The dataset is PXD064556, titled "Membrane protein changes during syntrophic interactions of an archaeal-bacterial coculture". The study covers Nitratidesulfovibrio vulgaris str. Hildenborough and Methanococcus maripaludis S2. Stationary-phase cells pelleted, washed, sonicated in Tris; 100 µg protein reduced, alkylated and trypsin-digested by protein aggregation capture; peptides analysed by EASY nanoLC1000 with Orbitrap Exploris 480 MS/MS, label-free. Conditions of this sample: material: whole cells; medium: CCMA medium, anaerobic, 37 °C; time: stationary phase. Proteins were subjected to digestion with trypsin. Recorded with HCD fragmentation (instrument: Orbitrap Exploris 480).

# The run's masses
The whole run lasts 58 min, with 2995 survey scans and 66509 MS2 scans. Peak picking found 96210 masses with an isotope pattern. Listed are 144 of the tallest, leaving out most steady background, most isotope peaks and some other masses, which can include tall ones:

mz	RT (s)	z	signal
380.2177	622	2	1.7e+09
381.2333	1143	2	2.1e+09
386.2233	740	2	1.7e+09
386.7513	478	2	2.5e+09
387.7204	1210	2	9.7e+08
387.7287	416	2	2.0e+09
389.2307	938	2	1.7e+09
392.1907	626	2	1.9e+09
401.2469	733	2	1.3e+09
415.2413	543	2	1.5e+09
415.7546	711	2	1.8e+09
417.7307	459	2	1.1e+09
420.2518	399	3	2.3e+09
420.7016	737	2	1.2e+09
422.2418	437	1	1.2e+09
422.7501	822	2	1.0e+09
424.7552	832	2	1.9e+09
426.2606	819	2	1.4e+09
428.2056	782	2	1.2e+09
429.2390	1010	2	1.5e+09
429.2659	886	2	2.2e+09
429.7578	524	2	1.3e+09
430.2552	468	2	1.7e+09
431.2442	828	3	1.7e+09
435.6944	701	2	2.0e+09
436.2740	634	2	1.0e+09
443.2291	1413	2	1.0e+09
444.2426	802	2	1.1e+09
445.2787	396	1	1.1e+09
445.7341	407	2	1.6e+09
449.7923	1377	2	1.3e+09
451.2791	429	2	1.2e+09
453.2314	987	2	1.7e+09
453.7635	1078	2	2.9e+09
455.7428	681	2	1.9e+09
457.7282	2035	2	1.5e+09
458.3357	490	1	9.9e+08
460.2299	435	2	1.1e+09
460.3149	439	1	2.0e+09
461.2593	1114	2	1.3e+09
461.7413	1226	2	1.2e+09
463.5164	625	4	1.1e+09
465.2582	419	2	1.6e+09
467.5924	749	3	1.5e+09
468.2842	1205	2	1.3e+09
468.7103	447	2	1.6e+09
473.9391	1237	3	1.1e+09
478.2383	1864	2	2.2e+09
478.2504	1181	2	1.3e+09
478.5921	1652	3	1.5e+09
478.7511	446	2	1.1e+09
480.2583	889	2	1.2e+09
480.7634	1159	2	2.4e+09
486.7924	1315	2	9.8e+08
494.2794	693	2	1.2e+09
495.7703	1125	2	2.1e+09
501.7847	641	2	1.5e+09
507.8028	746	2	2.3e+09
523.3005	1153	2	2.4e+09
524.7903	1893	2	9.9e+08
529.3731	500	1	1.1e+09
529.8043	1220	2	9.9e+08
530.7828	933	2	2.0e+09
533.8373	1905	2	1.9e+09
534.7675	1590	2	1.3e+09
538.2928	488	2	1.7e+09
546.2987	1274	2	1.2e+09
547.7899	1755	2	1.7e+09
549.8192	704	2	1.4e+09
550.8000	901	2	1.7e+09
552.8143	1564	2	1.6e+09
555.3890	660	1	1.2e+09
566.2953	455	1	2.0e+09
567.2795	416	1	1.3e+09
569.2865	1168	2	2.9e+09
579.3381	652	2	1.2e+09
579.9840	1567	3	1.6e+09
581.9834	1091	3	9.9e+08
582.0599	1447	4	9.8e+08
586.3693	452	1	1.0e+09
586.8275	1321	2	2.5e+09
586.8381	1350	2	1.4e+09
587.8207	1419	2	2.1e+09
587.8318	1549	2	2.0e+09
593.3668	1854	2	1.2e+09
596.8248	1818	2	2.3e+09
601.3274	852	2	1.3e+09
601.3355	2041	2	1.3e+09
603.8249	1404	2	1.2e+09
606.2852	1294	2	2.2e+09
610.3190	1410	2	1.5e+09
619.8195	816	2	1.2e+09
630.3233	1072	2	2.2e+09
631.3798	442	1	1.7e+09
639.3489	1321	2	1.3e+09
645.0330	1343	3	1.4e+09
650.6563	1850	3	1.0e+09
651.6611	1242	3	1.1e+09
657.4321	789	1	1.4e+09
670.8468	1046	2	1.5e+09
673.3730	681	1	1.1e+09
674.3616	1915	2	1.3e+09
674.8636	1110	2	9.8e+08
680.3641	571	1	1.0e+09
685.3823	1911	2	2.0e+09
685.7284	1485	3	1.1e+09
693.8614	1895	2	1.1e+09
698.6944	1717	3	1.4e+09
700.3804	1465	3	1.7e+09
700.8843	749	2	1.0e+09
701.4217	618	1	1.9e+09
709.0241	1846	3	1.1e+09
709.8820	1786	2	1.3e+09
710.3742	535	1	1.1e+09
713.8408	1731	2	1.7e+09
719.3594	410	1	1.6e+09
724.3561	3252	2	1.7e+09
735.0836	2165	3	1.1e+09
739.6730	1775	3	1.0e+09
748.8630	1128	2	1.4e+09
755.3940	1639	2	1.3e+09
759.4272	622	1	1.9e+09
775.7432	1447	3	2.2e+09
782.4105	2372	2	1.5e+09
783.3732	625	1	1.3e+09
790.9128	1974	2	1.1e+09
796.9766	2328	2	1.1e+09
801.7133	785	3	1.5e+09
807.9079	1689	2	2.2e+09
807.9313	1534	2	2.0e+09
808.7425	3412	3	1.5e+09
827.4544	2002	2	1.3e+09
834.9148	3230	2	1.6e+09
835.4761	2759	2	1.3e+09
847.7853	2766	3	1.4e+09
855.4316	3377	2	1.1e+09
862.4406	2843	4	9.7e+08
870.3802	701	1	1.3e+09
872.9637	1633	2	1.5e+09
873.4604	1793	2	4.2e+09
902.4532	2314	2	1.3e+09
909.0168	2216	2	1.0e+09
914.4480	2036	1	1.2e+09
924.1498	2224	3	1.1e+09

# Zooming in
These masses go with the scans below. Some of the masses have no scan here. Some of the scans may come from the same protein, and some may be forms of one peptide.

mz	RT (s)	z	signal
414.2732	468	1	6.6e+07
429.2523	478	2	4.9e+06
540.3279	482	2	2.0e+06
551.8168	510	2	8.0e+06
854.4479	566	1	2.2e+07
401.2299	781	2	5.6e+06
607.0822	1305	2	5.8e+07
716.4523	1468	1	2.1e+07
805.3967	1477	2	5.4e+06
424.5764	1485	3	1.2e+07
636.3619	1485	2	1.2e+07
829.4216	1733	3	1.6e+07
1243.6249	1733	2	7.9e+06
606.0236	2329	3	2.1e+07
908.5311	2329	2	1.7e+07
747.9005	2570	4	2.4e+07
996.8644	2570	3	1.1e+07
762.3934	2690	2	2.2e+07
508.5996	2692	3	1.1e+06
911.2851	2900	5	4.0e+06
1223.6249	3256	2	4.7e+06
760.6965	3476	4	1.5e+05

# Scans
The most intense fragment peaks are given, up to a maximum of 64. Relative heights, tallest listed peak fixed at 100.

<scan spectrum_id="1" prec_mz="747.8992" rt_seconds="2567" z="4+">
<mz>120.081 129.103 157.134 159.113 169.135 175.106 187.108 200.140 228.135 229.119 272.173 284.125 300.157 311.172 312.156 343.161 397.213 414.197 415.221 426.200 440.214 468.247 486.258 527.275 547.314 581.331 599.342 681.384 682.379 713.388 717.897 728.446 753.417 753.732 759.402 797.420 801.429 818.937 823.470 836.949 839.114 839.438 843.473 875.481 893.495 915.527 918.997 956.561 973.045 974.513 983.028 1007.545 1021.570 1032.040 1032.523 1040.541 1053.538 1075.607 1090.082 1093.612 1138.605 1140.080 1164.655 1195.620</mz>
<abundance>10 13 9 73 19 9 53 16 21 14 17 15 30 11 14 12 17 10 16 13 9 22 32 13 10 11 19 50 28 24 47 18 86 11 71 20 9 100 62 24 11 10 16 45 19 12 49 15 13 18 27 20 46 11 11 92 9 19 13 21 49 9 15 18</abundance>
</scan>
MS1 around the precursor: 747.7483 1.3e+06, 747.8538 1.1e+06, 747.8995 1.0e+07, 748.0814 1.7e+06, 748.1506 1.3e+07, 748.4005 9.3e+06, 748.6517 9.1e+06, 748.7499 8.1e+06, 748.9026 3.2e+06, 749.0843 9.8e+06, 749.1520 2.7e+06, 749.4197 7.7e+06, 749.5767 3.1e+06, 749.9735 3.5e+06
Peak identities:
a2+	159.113
b2+	187.108
int. IN-CO	200.140
int. IN	228.135
int. ID	229.119
y2+	272.173
int. IDA	300.157
int. NPV	311.172
int. PVD	312.156
int. VDQ	343.161
b4-H2O+	397.213
int. DAIN	414.197
b4+	415.221
int. NPVD	426.200
int. PVDQ	440.214
b5-H2O+	468.247
b5+	486.258
y9++	547.314
b6-H2O+	581.331
b6+	599.342
y12++	682.379
b7+	713.388
y13++	717.897
y6+	728.446
y14++	753.417
y21+++	759.402
y22+++	797.420
y15++	818.937
y7+	843.473
y16++	875.481
y17++	918.997
y8+	956.561
y18-NH3++	974.513
y18++	983.028
y19++	1040.541
y9-H2O+	1075.607
y20++	1090.082
y9+	1093.612
y21++	1138.605
y10+	1164.655
y22++	1195.620
Peptide: SVIDAINPVDQSLMAAAQAHLDNLTKPR
Reliability: 99%

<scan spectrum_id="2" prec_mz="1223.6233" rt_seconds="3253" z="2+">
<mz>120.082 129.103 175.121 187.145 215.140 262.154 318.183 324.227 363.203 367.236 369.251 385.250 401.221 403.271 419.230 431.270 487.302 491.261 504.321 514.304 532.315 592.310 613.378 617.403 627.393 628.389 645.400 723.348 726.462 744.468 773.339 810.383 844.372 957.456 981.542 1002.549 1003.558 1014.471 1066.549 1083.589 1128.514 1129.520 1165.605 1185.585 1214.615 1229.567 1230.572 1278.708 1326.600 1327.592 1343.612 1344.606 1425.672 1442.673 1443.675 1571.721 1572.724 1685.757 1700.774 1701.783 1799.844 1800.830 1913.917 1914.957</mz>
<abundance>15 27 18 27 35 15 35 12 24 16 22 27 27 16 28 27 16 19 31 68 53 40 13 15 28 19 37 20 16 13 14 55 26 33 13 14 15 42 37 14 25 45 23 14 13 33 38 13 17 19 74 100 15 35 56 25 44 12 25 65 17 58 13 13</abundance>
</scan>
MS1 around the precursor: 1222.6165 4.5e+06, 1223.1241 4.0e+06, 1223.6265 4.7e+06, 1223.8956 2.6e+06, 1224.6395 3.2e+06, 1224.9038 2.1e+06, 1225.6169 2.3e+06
Peak identities: none
Peptide: no peptide assigned
Several fragments fit a peptide of similar m/z: TLLGFIVEEVNTNGFSMTQTSR, 2+, precursor 1222.62. Ions: y1+ 175.121, b2+ 215.140, y4+ 491.261, b5+ 532.315, b6+ 645.400, y6+ 723.348, b7+ 744.468, y7+ 810.383, b9+ 1002.549, y9+ 1014.471, y10+ 1128.514, y13+ 1442.673, y14+ 1571.721

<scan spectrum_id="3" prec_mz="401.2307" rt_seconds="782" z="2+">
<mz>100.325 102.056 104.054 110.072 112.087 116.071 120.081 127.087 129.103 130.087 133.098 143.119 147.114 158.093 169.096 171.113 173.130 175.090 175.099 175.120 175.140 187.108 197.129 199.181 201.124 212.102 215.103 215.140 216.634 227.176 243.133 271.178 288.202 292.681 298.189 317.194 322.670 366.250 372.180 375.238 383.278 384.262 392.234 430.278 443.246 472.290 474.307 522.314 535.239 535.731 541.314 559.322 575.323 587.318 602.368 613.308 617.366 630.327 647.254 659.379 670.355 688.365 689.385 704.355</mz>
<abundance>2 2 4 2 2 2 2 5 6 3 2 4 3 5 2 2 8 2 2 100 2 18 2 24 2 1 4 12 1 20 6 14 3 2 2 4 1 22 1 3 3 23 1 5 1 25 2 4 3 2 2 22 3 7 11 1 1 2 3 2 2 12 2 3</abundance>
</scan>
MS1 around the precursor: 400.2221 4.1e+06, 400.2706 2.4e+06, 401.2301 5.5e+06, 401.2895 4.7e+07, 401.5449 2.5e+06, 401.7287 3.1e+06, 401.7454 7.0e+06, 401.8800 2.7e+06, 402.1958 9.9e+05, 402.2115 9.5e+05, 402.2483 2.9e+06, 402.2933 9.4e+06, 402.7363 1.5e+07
Peak identities:
immonium E	102.056
immonium R-NH3	112.087
y1-NH3+	158.093
y1+	175.120
a2+	215.140
b2+	243.133
y3+	317.194
b3+	372.180
y4+	430.278
y5-H2O+	541.314
y5+	559.322
y6-H2O+	670.355
y6+	688.365
Peptide: LEELAAR
Reliability: 95%

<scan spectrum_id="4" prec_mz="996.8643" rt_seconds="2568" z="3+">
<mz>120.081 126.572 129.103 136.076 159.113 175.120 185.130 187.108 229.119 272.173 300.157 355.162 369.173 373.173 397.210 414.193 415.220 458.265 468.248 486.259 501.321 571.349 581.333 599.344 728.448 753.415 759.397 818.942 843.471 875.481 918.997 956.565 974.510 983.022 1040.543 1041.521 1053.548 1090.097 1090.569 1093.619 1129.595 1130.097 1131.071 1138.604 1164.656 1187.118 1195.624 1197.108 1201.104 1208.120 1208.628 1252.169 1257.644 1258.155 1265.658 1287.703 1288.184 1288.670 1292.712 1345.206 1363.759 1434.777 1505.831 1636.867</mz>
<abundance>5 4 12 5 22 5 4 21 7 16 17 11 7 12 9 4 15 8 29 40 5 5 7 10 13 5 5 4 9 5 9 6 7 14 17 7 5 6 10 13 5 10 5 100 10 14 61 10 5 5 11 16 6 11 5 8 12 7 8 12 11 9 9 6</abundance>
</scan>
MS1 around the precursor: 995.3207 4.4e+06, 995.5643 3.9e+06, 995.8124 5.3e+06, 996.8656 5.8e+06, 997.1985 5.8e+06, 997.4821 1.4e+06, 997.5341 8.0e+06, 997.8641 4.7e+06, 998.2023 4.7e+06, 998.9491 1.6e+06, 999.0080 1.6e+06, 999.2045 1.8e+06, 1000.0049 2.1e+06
Same neutral mass as scan 1, at another charge and at about the same time. The peaks in common include that scan's y14++, y15++, y16++, y17++, y18++, y19++, y21++ and y22++.
Peak identities:
a2+	159.113
y1+	175.120
int. AI	185.130
b2+	187.108
int. ID	229.119
y2+	272.173
int. IDA	300.157
b4-H2O+	397.210
b4+	415.220
a5+	458.265
b5-H2O+	468.248
b5+	486.259
y4+	501.321
a6+	571.349
b6-H2O+	581.333
b6+	599.344
y6+	728.448
y14++	753.415
y15++	818.942
y7+	843.471
y16++	875.481
y17++	918.997
y8+	956.565
y18-NH3++	974.510
y18++	983.022
y19++	1040.543
y9+	1093.619
y21-H2O++	1129.595
y21-NH3++	1130.097
b22++	1131.071
y21++	1138.604
y10+	1164.656
y22-NH3++	1187.118
y22++	1195.624
y23++	1252.169
y11+	1292.712
y25++	1345.206
y12+	1363.759
y13+	1434.777
y14+	1505.831
y15+	1636.867
Peptide: SVIDAINPVDQSLMAAAQAHLDNLTKPR
Reliability: 99%

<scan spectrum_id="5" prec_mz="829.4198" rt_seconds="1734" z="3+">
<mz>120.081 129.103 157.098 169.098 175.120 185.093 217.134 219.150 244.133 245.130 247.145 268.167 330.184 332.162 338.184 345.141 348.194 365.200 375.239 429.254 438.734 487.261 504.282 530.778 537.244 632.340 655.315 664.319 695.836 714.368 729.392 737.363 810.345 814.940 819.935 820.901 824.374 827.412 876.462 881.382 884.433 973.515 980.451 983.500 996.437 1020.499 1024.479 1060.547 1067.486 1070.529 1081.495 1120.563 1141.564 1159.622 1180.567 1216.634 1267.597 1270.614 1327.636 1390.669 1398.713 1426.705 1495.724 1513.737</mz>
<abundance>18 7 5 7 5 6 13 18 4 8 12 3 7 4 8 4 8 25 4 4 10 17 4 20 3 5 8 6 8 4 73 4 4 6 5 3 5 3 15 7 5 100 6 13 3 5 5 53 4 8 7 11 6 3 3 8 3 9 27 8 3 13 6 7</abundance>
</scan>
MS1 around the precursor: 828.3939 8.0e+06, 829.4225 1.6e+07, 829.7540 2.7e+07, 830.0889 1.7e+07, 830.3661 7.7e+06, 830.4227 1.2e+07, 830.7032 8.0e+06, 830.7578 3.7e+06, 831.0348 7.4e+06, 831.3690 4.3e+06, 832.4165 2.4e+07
Peak identities:
immonium F	120.081
int. GV-CO	129.103
int. GV	157.098
y1+	175.120
int. SP	185.093
int. PF-CO	217.134
a2+	219.150
y4-NH3++	244.133
int. PF	245.130
b2+	247.145
b3-H2O+	330.184
int. SPF	332.162
int. SAEG	345.141
b3+	348.194
y6++	365.200
y3+	375.239
b4-H2O+	429.254
y7++	438.734
y8++	487.261
y4+	504.282
y9++	530.778
y5+	632.340
b14-H2O++	655.315
b14++	664.319
y6+	729.392
b8+	827.412
y7+	876.462
b9+	884.433
y8+	973.515
b10+	983.500
y20++	1020.499
y9+	1060.547
b11+	1070.529
y22++	1120.563
b12+	1141.564
y10+	1159.622
y11+	1216.634
b13+	1270.614
b14+	1327.636
y13-H2O+	1398.713
b15+	1426.705
b16-H2O+	1495.724
b16+	1513.737
Peptide: VFTVAGDHGVSAEGVSPFPQEVTR
Reliability: 99%

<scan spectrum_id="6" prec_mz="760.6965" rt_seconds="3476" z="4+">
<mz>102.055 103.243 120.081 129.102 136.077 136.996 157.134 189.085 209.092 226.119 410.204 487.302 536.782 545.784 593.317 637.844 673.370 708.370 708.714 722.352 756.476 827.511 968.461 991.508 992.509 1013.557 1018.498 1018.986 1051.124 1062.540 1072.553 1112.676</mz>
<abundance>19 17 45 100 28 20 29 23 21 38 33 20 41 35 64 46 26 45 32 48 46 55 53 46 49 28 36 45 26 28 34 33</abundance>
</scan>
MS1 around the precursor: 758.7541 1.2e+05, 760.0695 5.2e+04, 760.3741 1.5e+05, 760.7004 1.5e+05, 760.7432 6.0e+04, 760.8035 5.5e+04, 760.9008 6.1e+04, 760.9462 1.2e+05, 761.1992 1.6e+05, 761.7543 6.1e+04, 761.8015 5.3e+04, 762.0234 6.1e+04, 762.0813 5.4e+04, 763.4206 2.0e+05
Peak identities:
immonium E	102.055
b8++	410.204
y5+	487.302
b11-H2O++	536.782
b11++	545.784
b12-H2O++	593.317
b13++	637.844
b14++	673.370
b7+	722.352
y8+	756.476
y9+	827.511
b11-H2O+	1072.553
y12+	1112.676
Peptide: HIVEAGDPVATLAALGGIEIATLAGLVIGAAR
Reliability: 90%

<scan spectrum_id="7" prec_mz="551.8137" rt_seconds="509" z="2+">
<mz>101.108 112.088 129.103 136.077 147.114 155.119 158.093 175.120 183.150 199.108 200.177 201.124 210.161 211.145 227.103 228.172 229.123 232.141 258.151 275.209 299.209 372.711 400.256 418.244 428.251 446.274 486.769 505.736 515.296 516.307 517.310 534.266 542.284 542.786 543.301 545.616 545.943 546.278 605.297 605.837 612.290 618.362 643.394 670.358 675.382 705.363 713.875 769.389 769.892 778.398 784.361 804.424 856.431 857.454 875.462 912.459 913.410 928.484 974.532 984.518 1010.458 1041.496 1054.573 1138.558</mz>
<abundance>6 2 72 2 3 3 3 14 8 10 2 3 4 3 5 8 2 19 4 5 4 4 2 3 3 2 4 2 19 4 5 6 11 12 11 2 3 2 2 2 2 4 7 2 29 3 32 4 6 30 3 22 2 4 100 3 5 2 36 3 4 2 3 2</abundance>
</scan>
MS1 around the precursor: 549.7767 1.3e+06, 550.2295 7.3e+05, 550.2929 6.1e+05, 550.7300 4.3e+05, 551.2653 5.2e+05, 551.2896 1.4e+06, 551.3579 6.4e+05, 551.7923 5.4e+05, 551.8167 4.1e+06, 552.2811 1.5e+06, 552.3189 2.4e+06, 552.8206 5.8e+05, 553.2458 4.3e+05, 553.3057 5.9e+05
Peak identities:
a1+	101.108
immonium R-NH3	112.088
y1-NH3+	158.093
y1+	175.120
a2+	200.177
int. SI	201.124
b2-H2O+	210.161
b2-NH3+	211.145
b2+	228.172
b3+	299.209
a4+	400.256
b4+	428.251
y4+	446.274
y5+	517.310
parent-NH3++	543.301
y6+	618.362
y7+	675.382
y8+	804.424
y9-H2O+	857.454
y9+	875.462
y10+	974.532
Peptide: KVAEGTASIAR
Reliability: 90%

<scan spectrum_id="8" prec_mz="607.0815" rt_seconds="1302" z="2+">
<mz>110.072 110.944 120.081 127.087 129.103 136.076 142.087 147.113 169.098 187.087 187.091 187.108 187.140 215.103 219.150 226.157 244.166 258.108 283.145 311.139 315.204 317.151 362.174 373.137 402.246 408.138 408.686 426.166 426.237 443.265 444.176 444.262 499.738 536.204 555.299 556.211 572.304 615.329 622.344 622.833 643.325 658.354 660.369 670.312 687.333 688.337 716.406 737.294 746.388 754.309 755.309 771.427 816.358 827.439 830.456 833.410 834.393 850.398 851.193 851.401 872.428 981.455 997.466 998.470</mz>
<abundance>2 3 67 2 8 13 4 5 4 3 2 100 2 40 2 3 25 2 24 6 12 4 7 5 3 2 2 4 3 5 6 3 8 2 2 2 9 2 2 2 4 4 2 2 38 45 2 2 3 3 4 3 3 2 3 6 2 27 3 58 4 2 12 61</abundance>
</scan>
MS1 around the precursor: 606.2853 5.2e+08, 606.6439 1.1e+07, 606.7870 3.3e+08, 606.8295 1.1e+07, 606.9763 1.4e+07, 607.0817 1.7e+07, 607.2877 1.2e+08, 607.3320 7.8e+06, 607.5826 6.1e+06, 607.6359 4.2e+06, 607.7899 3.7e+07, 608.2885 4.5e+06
Peak identities: none
Peptide: no peptide assigned
Several fragments fit a peptide of similar m/z: DVFYDEQAPK, 2+, precursor 606.29. Ions: y1+ 147.113, b2+ 215.103, y2+ 244.166, y3+ 315.204, b3+ 362.174, y5+ 572.304, y6+ 687.333, y7+ 850.398, y8+ 997.466

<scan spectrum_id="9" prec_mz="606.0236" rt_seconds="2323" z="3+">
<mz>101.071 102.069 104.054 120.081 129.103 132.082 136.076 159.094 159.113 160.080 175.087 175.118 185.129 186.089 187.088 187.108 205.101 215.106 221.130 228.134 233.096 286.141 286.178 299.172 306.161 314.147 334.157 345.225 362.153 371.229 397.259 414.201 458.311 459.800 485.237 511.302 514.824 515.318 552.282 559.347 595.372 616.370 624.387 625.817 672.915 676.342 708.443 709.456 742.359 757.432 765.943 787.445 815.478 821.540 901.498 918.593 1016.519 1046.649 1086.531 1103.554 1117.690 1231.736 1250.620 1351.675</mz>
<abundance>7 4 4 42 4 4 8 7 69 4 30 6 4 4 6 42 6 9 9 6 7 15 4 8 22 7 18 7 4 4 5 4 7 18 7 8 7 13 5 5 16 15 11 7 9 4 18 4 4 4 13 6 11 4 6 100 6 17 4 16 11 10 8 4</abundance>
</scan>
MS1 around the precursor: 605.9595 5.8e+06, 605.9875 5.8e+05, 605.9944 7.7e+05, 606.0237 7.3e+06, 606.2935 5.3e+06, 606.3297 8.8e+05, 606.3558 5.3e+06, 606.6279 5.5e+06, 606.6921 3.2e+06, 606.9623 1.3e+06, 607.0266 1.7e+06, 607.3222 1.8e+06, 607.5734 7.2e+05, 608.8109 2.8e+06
Peak identities:
immonium Q	101.071
a2+	159.113
y1+	175.118
int. AL	185.129
int. NA	186.089
b2+	187.108
int. LN	228.134
int. VDA	286.141
b3+	286.178
int. ALN	299.172
int. NAQ	314.147
y3+	345.225
int. DALN	414.201
y4+	458.311
y8++	459.800
y9-NH3++	515.318
y10++	559.347
y5+	595.372
y11++	616.370
y12++	672.915
y14-NH3++	757.432
y14++	765.943
y15++	815.478
y7+	821.540
y8+	918.593
y9+	1046.649
y10+	1117.690
y11+	1231.736
Peptide: SVVDALNAQPLLHLGLR
Reliability: 99%
Apparently also in the isolation window: FWMTFSDNYLNHLK, 3+, precursor 605.96. Ions: b2+ 334.157, y3+ 397.259, y4+ 511.302, y5+ 624.387, y6+ 787.445, y7+ 901.498, y8+ 1016.519, y9+ 1103.554, y10+ 1250.620, y11+ 1351.675

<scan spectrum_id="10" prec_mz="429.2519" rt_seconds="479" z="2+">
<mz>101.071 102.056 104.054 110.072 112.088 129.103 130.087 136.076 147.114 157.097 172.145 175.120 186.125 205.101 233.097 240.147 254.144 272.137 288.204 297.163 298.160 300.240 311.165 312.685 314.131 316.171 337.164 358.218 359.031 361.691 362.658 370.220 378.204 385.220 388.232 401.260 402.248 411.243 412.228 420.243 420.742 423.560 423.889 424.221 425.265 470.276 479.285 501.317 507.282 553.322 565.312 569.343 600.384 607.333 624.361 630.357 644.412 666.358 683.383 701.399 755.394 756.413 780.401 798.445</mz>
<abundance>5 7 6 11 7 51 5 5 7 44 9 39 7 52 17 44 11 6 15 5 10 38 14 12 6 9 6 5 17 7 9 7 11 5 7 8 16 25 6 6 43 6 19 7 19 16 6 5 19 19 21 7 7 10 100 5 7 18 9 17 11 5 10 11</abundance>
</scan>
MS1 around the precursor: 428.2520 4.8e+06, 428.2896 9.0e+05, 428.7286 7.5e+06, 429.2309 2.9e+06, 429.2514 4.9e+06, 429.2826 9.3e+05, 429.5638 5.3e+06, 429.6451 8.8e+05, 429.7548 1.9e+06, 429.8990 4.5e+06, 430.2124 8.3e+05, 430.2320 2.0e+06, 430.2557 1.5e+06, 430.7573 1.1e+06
Peak identities:
immonium E	102.056
immonium R-NH3	112.088
y1+	175.120
y2-NH3+	272.137
y3+	388.232
parent-H2O++	420.243
parent-NH3++	420.742
b4+	470.276
b5+	569.343
y5+	630.357
b6-NH3+	666.358
b6+	683.383
y6+	701.399
Peptide: RALEVNR
Reliability: 99%
Apparently also in the isolation window: VRGGHNTYNIR, 3+, precursor 429.56. Ions: y2+ 288.204, b4+ 370.220, y3+ 402.248, b5+ 507.282, y4+ 565.312, y6+ 780.401

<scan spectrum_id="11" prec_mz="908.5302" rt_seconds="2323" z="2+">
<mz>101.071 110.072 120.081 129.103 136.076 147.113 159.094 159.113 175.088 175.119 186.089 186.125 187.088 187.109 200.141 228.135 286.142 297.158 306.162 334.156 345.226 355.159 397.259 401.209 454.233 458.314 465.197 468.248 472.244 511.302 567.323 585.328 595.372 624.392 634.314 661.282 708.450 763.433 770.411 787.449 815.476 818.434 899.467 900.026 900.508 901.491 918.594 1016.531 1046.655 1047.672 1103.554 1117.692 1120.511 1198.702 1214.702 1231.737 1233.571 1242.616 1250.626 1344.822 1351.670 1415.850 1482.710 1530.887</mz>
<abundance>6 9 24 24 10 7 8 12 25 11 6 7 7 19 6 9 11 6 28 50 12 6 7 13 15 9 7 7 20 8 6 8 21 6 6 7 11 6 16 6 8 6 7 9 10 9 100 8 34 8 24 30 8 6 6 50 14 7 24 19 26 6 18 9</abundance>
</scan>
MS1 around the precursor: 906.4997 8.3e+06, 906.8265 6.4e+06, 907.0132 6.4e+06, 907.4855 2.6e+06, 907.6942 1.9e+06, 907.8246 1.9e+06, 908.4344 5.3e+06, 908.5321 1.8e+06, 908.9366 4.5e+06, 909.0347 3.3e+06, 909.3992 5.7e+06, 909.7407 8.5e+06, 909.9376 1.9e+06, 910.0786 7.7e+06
Same neutral mass as scan 9, in a different charge state and at about the same time. Shared peaks include that scan's y3+, y4+, y5+, y8+, y9+, y10+, y11+ and y15++.
Peak identities:
immonium Q	101.071
immonium H	110.072
a2+	159.113
y1+	175.119
int. NA	186.089
b2+	187.109
int. LN-CO	200.141
int. LN	228.135
int. VDA	286.142
int. AQP	297.158
y3+	345.226
b4+	401.209
b5-H2O+	454.233
y4+	458.314
b5+	472.244
b6-H2O+	567.323
b6+	585.328
y5+	595.372
y6+	708.450
b8+	770.411
y15++	815.476
parent-NH3++	900.026
y8+	918.594
y9+	1046.655
y10+	1117.692
y11-NH3+	1214.702
y11+	1231.737
y12+	1344.822
y13+	1415.850
y14+	1530.887
Peptide: SVVDALNAQPLLHLGLR
Reliability: 99%
Apparently also in the isolation window: FWMTFSDNYLNHLK, 2+, precursor 908.44. Ions: y1+ 147.113, b2+ 334.156, y3+ 397.259, b3+ 465.197, y4+ 511.302, y6+ 787.449, y7+ 901.491, y9+ 1103.554, y10+ 1250.626, y11+ 1351.670, y12+ 1482.710

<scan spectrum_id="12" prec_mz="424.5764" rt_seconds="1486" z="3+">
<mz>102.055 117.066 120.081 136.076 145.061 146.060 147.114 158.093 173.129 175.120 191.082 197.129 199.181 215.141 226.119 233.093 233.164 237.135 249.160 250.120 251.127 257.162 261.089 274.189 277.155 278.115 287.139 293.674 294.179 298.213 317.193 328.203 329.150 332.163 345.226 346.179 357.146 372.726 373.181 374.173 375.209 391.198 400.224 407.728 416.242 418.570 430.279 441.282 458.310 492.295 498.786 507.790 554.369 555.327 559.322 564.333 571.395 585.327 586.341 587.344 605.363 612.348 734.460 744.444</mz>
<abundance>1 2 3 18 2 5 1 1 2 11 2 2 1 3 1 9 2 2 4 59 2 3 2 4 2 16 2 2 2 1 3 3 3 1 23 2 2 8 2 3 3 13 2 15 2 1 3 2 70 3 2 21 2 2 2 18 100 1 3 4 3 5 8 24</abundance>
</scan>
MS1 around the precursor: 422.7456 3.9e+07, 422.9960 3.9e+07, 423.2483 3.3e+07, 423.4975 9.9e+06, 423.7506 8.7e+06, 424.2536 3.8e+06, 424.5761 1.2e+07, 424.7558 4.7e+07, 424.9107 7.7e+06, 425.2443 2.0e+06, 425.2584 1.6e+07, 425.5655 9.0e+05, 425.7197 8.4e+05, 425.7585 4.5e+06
Compared with scan 3, this peptide measures about 470.26 Da heavier. Shared peaks include that scan's y1+, y3+, y4+ and y5+.
Peak identities:
immonium E	102.055
a2+	117.066
b2+	145.061
y1-NH3+	158.093
y1+	175.120
y3+	317.193
parent-H2O+++	418.570
y4+	430.279
y9-H2O++	498.786
y9++	507.790
y10-H2O++	555.327
y5+	559.322
y10++	564.333
Peptide: GSLGRLEELAAR
Reliability: 90%
Apparently also in the isolation window: NYLLAVR, 2+, precursor 424.76. Ions: y2+ 274.189, b2+ 278.115, y3+ 345.226, b3+ 391.198, y4+ 458.310, y5+ 571.395, y6+ 734.460

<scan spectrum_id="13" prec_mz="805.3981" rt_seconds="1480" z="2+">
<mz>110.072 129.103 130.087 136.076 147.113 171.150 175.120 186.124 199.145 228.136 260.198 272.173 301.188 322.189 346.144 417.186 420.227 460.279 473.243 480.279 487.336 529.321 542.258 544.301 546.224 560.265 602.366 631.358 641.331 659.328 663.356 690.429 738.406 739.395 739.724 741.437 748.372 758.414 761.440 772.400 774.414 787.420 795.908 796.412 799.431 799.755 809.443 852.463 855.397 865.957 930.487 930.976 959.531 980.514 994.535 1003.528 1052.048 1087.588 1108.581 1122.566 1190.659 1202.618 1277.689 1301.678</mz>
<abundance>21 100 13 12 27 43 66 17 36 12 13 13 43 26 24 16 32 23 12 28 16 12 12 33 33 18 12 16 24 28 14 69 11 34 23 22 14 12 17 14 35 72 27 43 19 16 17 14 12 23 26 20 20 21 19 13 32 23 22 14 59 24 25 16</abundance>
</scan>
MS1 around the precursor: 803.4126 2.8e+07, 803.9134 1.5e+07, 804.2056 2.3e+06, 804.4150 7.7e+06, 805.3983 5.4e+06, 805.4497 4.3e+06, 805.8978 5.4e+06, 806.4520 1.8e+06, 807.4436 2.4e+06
Peak identities: none
Peptide: none found

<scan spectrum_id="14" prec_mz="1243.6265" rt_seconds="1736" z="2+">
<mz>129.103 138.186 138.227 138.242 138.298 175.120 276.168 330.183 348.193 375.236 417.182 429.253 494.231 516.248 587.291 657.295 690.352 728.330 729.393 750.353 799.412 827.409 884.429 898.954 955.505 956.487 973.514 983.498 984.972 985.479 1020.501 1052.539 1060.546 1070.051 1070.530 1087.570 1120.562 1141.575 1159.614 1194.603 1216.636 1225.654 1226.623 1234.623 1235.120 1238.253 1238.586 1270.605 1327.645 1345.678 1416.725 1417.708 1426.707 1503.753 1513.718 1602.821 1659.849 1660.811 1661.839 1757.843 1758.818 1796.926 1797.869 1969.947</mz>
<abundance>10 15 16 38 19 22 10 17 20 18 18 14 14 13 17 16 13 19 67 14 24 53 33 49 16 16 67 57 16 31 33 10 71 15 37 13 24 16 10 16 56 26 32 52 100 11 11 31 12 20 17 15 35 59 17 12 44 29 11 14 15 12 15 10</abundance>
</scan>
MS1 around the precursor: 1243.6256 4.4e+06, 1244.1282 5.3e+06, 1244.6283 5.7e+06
Same neutral mass as scan 5, at another charge and at about the same time. Recurring here: scan 5's y3+, y6+, y8+, y9+, y10+, y11+, y20++ and y22++.
Peak identities:
y1+	175.120
y2+	276.168
b3-H2O+	330.183
b3+	348.193
y3+	375.236
b4-H2O+	429.253
b7+	690.352
y6+	729.393
a8+	799.412
b8+	827.409
b9+	884.429
y17++	898.954
y8-H2O+	955.505
y8-NH3+	956.487
y8+	973.514
b10+	983.498
y19++	984.972
y19++ M+1	985.479
y20++	1020.501
y9+	1060.546
b11+	1070.530
y22++	1120.562
b12+	1141.575
y10+	1159.614
y11+	1216.636
parent-H2O++	1234.623
parent-NH3++	1235.120
b13+	1270.605
b14+	1327.645
y12+	1345.678
y13+	1416.725
b15+	1426.707
y14+	1503.753
b16+	1513.718
y15+	1602.821
y16+	1659.849
b18+	1757.843
Peptide: VFTVAGDHGVSAEGVSPFPQEVTR
Reliability: 99%

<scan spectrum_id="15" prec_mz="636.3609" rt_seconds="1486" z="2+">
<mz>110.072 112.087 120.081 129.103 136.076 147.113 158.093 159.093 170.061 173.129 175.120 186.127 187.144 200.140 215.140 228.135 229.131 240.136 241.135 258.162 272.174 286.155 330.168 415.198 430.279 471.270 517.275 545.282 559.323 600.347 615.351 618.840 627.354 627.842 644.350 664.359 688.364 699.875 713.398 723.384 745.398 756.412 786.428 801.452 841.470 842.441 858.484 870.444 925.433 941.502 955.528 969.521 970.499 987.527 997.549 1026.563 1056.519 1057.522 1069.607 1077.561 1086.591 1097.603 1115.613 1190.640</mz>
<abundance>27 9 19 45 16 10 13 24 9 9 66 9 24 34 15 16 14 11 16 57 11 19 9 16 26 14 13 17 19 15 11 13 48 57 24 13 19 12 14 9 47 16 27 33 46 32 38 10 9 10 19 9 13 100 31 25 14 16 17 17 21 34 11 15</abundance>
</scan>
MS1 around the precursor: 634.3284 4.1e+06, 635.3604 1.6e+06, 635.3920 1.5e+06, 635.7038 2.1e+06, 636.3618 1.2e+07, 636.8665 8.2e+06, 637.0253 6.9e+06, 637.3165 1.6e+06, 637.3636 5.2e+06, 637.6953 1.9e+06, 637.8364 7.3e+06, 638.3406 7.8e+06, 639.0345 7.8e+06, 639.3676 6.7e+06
The same neutral mass as scan 12, in a different charge state and at about the same time. The peaks in common include scan 12's y1+, y4+ and y5+.
Peak identities:
immonium R-NH3	112.087
y1-NH3+	158.093
y1+	175.120
y2-NH3+	229.131
b3-H2O+	240.136
y4+	430.279
b5+	471.270
y5+	559.323
parent-H2O++	627.354
parent-NH3++	627.842
y6+	688.364
b7+	713.398
y7+	801.452
b8+	842.441
b9+	955.528
y9-NH3+	997.549
b10+	1026.563
a11+	1069.607
b11+	1097.603
Peptide: GSLGRLEELAAR
Reliability: 99%

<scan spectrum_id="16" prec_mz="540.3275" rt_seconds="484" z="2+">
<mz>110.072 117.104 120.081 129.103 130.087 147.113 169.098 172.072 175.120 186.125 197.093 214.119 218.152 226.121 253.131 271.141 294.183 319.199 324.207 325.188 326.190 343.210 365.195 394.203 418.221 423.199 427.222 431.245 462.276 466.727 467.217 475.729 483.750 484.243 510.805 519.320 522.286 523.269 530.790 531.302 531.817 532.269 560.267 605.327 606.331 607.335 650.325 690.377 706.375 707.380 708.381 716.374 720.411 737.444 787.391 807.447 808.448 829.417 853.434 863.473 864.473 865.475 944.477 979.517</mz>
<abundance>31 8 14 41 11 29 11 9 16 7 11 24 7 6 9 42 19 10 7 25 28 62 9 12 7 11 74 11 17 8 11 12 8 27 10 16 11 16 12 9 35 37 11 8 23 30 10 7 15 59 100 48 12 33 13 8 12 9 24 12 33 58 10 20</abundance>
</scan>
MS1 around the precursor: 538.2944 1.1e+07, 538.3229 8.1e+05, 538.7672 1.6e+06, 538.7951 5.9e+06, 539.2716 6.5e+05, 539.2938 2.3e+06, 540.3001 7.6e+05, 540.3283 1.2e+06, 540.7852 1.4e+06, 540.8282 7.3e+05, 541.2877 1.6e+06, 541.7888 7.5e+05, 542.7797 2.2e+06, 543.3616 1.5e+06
Peak identities:
y1+	175.120
y3+	343.210
y8++	462.276
parent-NH3++	531.817
b6-NH3+	720.411
b6+	737.444
Peptide: RPLRVDPAR
Reliability: 35%

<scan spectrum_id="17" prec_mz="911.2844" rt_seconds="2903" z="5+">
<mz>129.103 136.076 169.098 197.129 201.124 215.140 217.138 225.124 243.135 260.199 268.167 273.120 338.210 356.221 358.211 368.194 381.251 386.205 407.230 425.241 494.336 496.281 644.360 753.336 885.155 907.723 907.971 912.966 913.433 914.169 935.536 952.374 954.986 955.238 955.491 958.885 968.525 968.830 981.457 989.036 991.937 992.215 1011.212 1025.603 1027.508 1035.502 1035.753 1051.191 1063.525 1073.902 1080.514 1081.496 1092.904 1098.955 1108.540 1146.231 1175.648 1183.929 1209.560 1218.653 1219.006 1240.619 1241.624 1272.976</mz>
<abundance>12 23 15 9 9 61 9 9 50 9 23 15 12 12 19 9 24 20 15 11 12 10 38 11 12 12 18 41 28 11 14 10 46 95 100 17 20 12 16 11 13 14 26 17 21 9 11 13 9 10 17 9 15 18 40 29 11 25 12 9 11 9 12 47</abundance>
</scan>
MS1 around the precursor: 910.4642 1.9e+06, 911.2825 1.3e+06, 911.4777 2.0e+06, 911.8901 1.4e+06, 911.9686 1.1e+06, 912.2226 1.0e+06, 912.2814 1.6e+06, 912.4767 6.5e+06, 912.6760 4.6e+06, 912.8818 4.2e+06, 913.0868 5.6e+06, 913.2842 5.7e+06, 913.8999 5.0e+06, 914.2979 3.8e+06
Peak identities: none
Peptide: no confident match

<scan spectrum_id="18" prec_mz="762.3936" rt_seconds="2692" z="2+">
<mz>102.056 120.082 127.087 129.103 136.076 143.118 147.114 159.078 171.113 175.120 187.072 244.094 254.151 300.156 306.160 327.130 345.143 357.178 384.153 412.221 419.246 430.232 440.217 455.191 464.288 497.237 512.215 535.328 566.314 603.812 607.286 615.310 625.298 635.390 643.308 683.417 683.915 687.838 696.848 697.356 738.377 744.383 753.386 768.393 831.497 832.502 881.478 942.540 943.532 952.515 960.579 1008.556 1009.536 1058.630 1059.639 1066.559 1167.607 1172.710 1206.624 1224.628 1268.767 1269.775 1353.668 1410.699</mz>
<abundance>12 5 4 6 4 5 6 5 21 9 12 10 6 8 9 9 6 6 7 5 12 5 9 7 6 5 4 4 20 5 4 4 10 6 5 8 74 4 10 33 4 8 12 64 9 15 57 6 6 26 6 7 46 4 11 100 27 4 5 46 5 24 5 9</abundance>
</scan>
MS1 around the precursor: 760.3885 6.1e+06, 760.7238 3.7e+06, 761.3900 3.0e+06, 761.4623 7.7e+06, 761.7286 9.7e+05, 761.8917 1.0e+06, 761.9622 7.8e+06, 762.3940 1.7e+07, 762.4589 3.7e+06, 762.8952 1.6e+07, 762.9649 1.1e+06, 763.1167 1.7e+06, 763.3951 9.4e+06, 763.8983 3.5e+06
Peak identities:
immonium E	102.056
immonium F	120.082
a2+	143.118
int. GT	159.078
b2+	171.113
y1+	175.120
int. GE	187.072
int. GEG	244.094
b3+	300.156
y2+	306.160
int. GEGT	345.143
b4+	357.178
y3+	419.246
b5-H2O+	440.217
b6-H2O+	497.237
y4+	566.314
y12-H2O++	603.812
a8+	615.310
b8-H2O+	625.298
b8+	643.308
y14-H2O++	696.848
y5+	697.356
b9-H2O+	738.377
parent-H2O++	753.386
y6+	768.393
y7+	881.478
y8+	952.515
y9+	1009.536
y10+	1066.559
y11+	1167.607
y12-H2O+	1206.624
y12+	1224.628
y13+	1353.668
y14+	1410.699
Peptide: LGEGTGGALAMFLMR
Reliability: 99%
Apparently also in the isolation window: VGPPIVQPFIDLVK, 2+, precursor 761.46. Ions: y1+ 147.114, b3+ 254.151, b5+ 464.288, y7+ 831.497, y9+ 1058.630, y11+ 1268.767

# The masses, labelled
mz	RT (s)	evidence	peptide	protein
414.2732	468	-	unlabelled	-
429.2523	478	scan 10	RALEVNR	cobT
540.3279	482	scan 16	RPLRVDPAR (only a guess)	cobT, if the peptide is right
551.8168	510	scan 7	KVAEGTASIAR	cobT
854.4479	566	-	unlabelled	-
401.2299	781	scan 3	LEELAAR	cobT
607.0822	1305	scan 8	unlabelled	-
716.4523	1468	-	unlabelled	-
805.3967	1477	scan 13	unlabelled	-
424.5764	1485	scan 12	GSLGRLEELAAR	cobT
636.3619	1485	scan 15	GSLGRLEELAAR	cobT
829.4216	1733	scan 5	VFTVAGDHGVSAEGVSPFPQEVTR	cobT
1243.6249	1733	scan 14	VFTVAGDHGVSAEGVSPFPQEVTR	cobT
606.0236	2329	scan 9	SVVDALNAQPLLHLGLR	cobT
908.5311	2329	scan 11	SVVDALNAQPLLHLGLR	cobT
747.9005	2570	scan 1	SVIDAINPVDQSLMAAAQAHLDNLTKPR	cobT
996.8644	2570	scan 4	SVIDAINPVDQSLMAAAQAHLDNLTKPR	cobT
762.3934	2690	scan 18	LGEGTGGALAMFLMR	cobT
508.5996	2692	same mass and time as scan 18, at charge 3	LGEGTGGALAMFLMR	cobT
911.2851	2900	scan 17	unlabelled	-
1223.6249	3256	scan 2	unlabelled	-
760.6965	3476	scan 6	HIVEAGDPVATLAALGGIEIATLAGLVIGAAR	cobT

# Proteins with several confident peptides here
- Scans 1, 3, 4, 5, 6, 7, 9, 10, 11, 12, 14, 15 and 18: 9 peptides of Nicotinate-nucleotide--dimethylbenzimidazole phosphoribosyltransferase (cobT, Q725Z4, Nitratidesulfovibrio vulgaris). These scans cover residues 7-46, 64-87, 133-143, 223-261 and 304-335 of its 357 residues. Scan 16 may belong here too.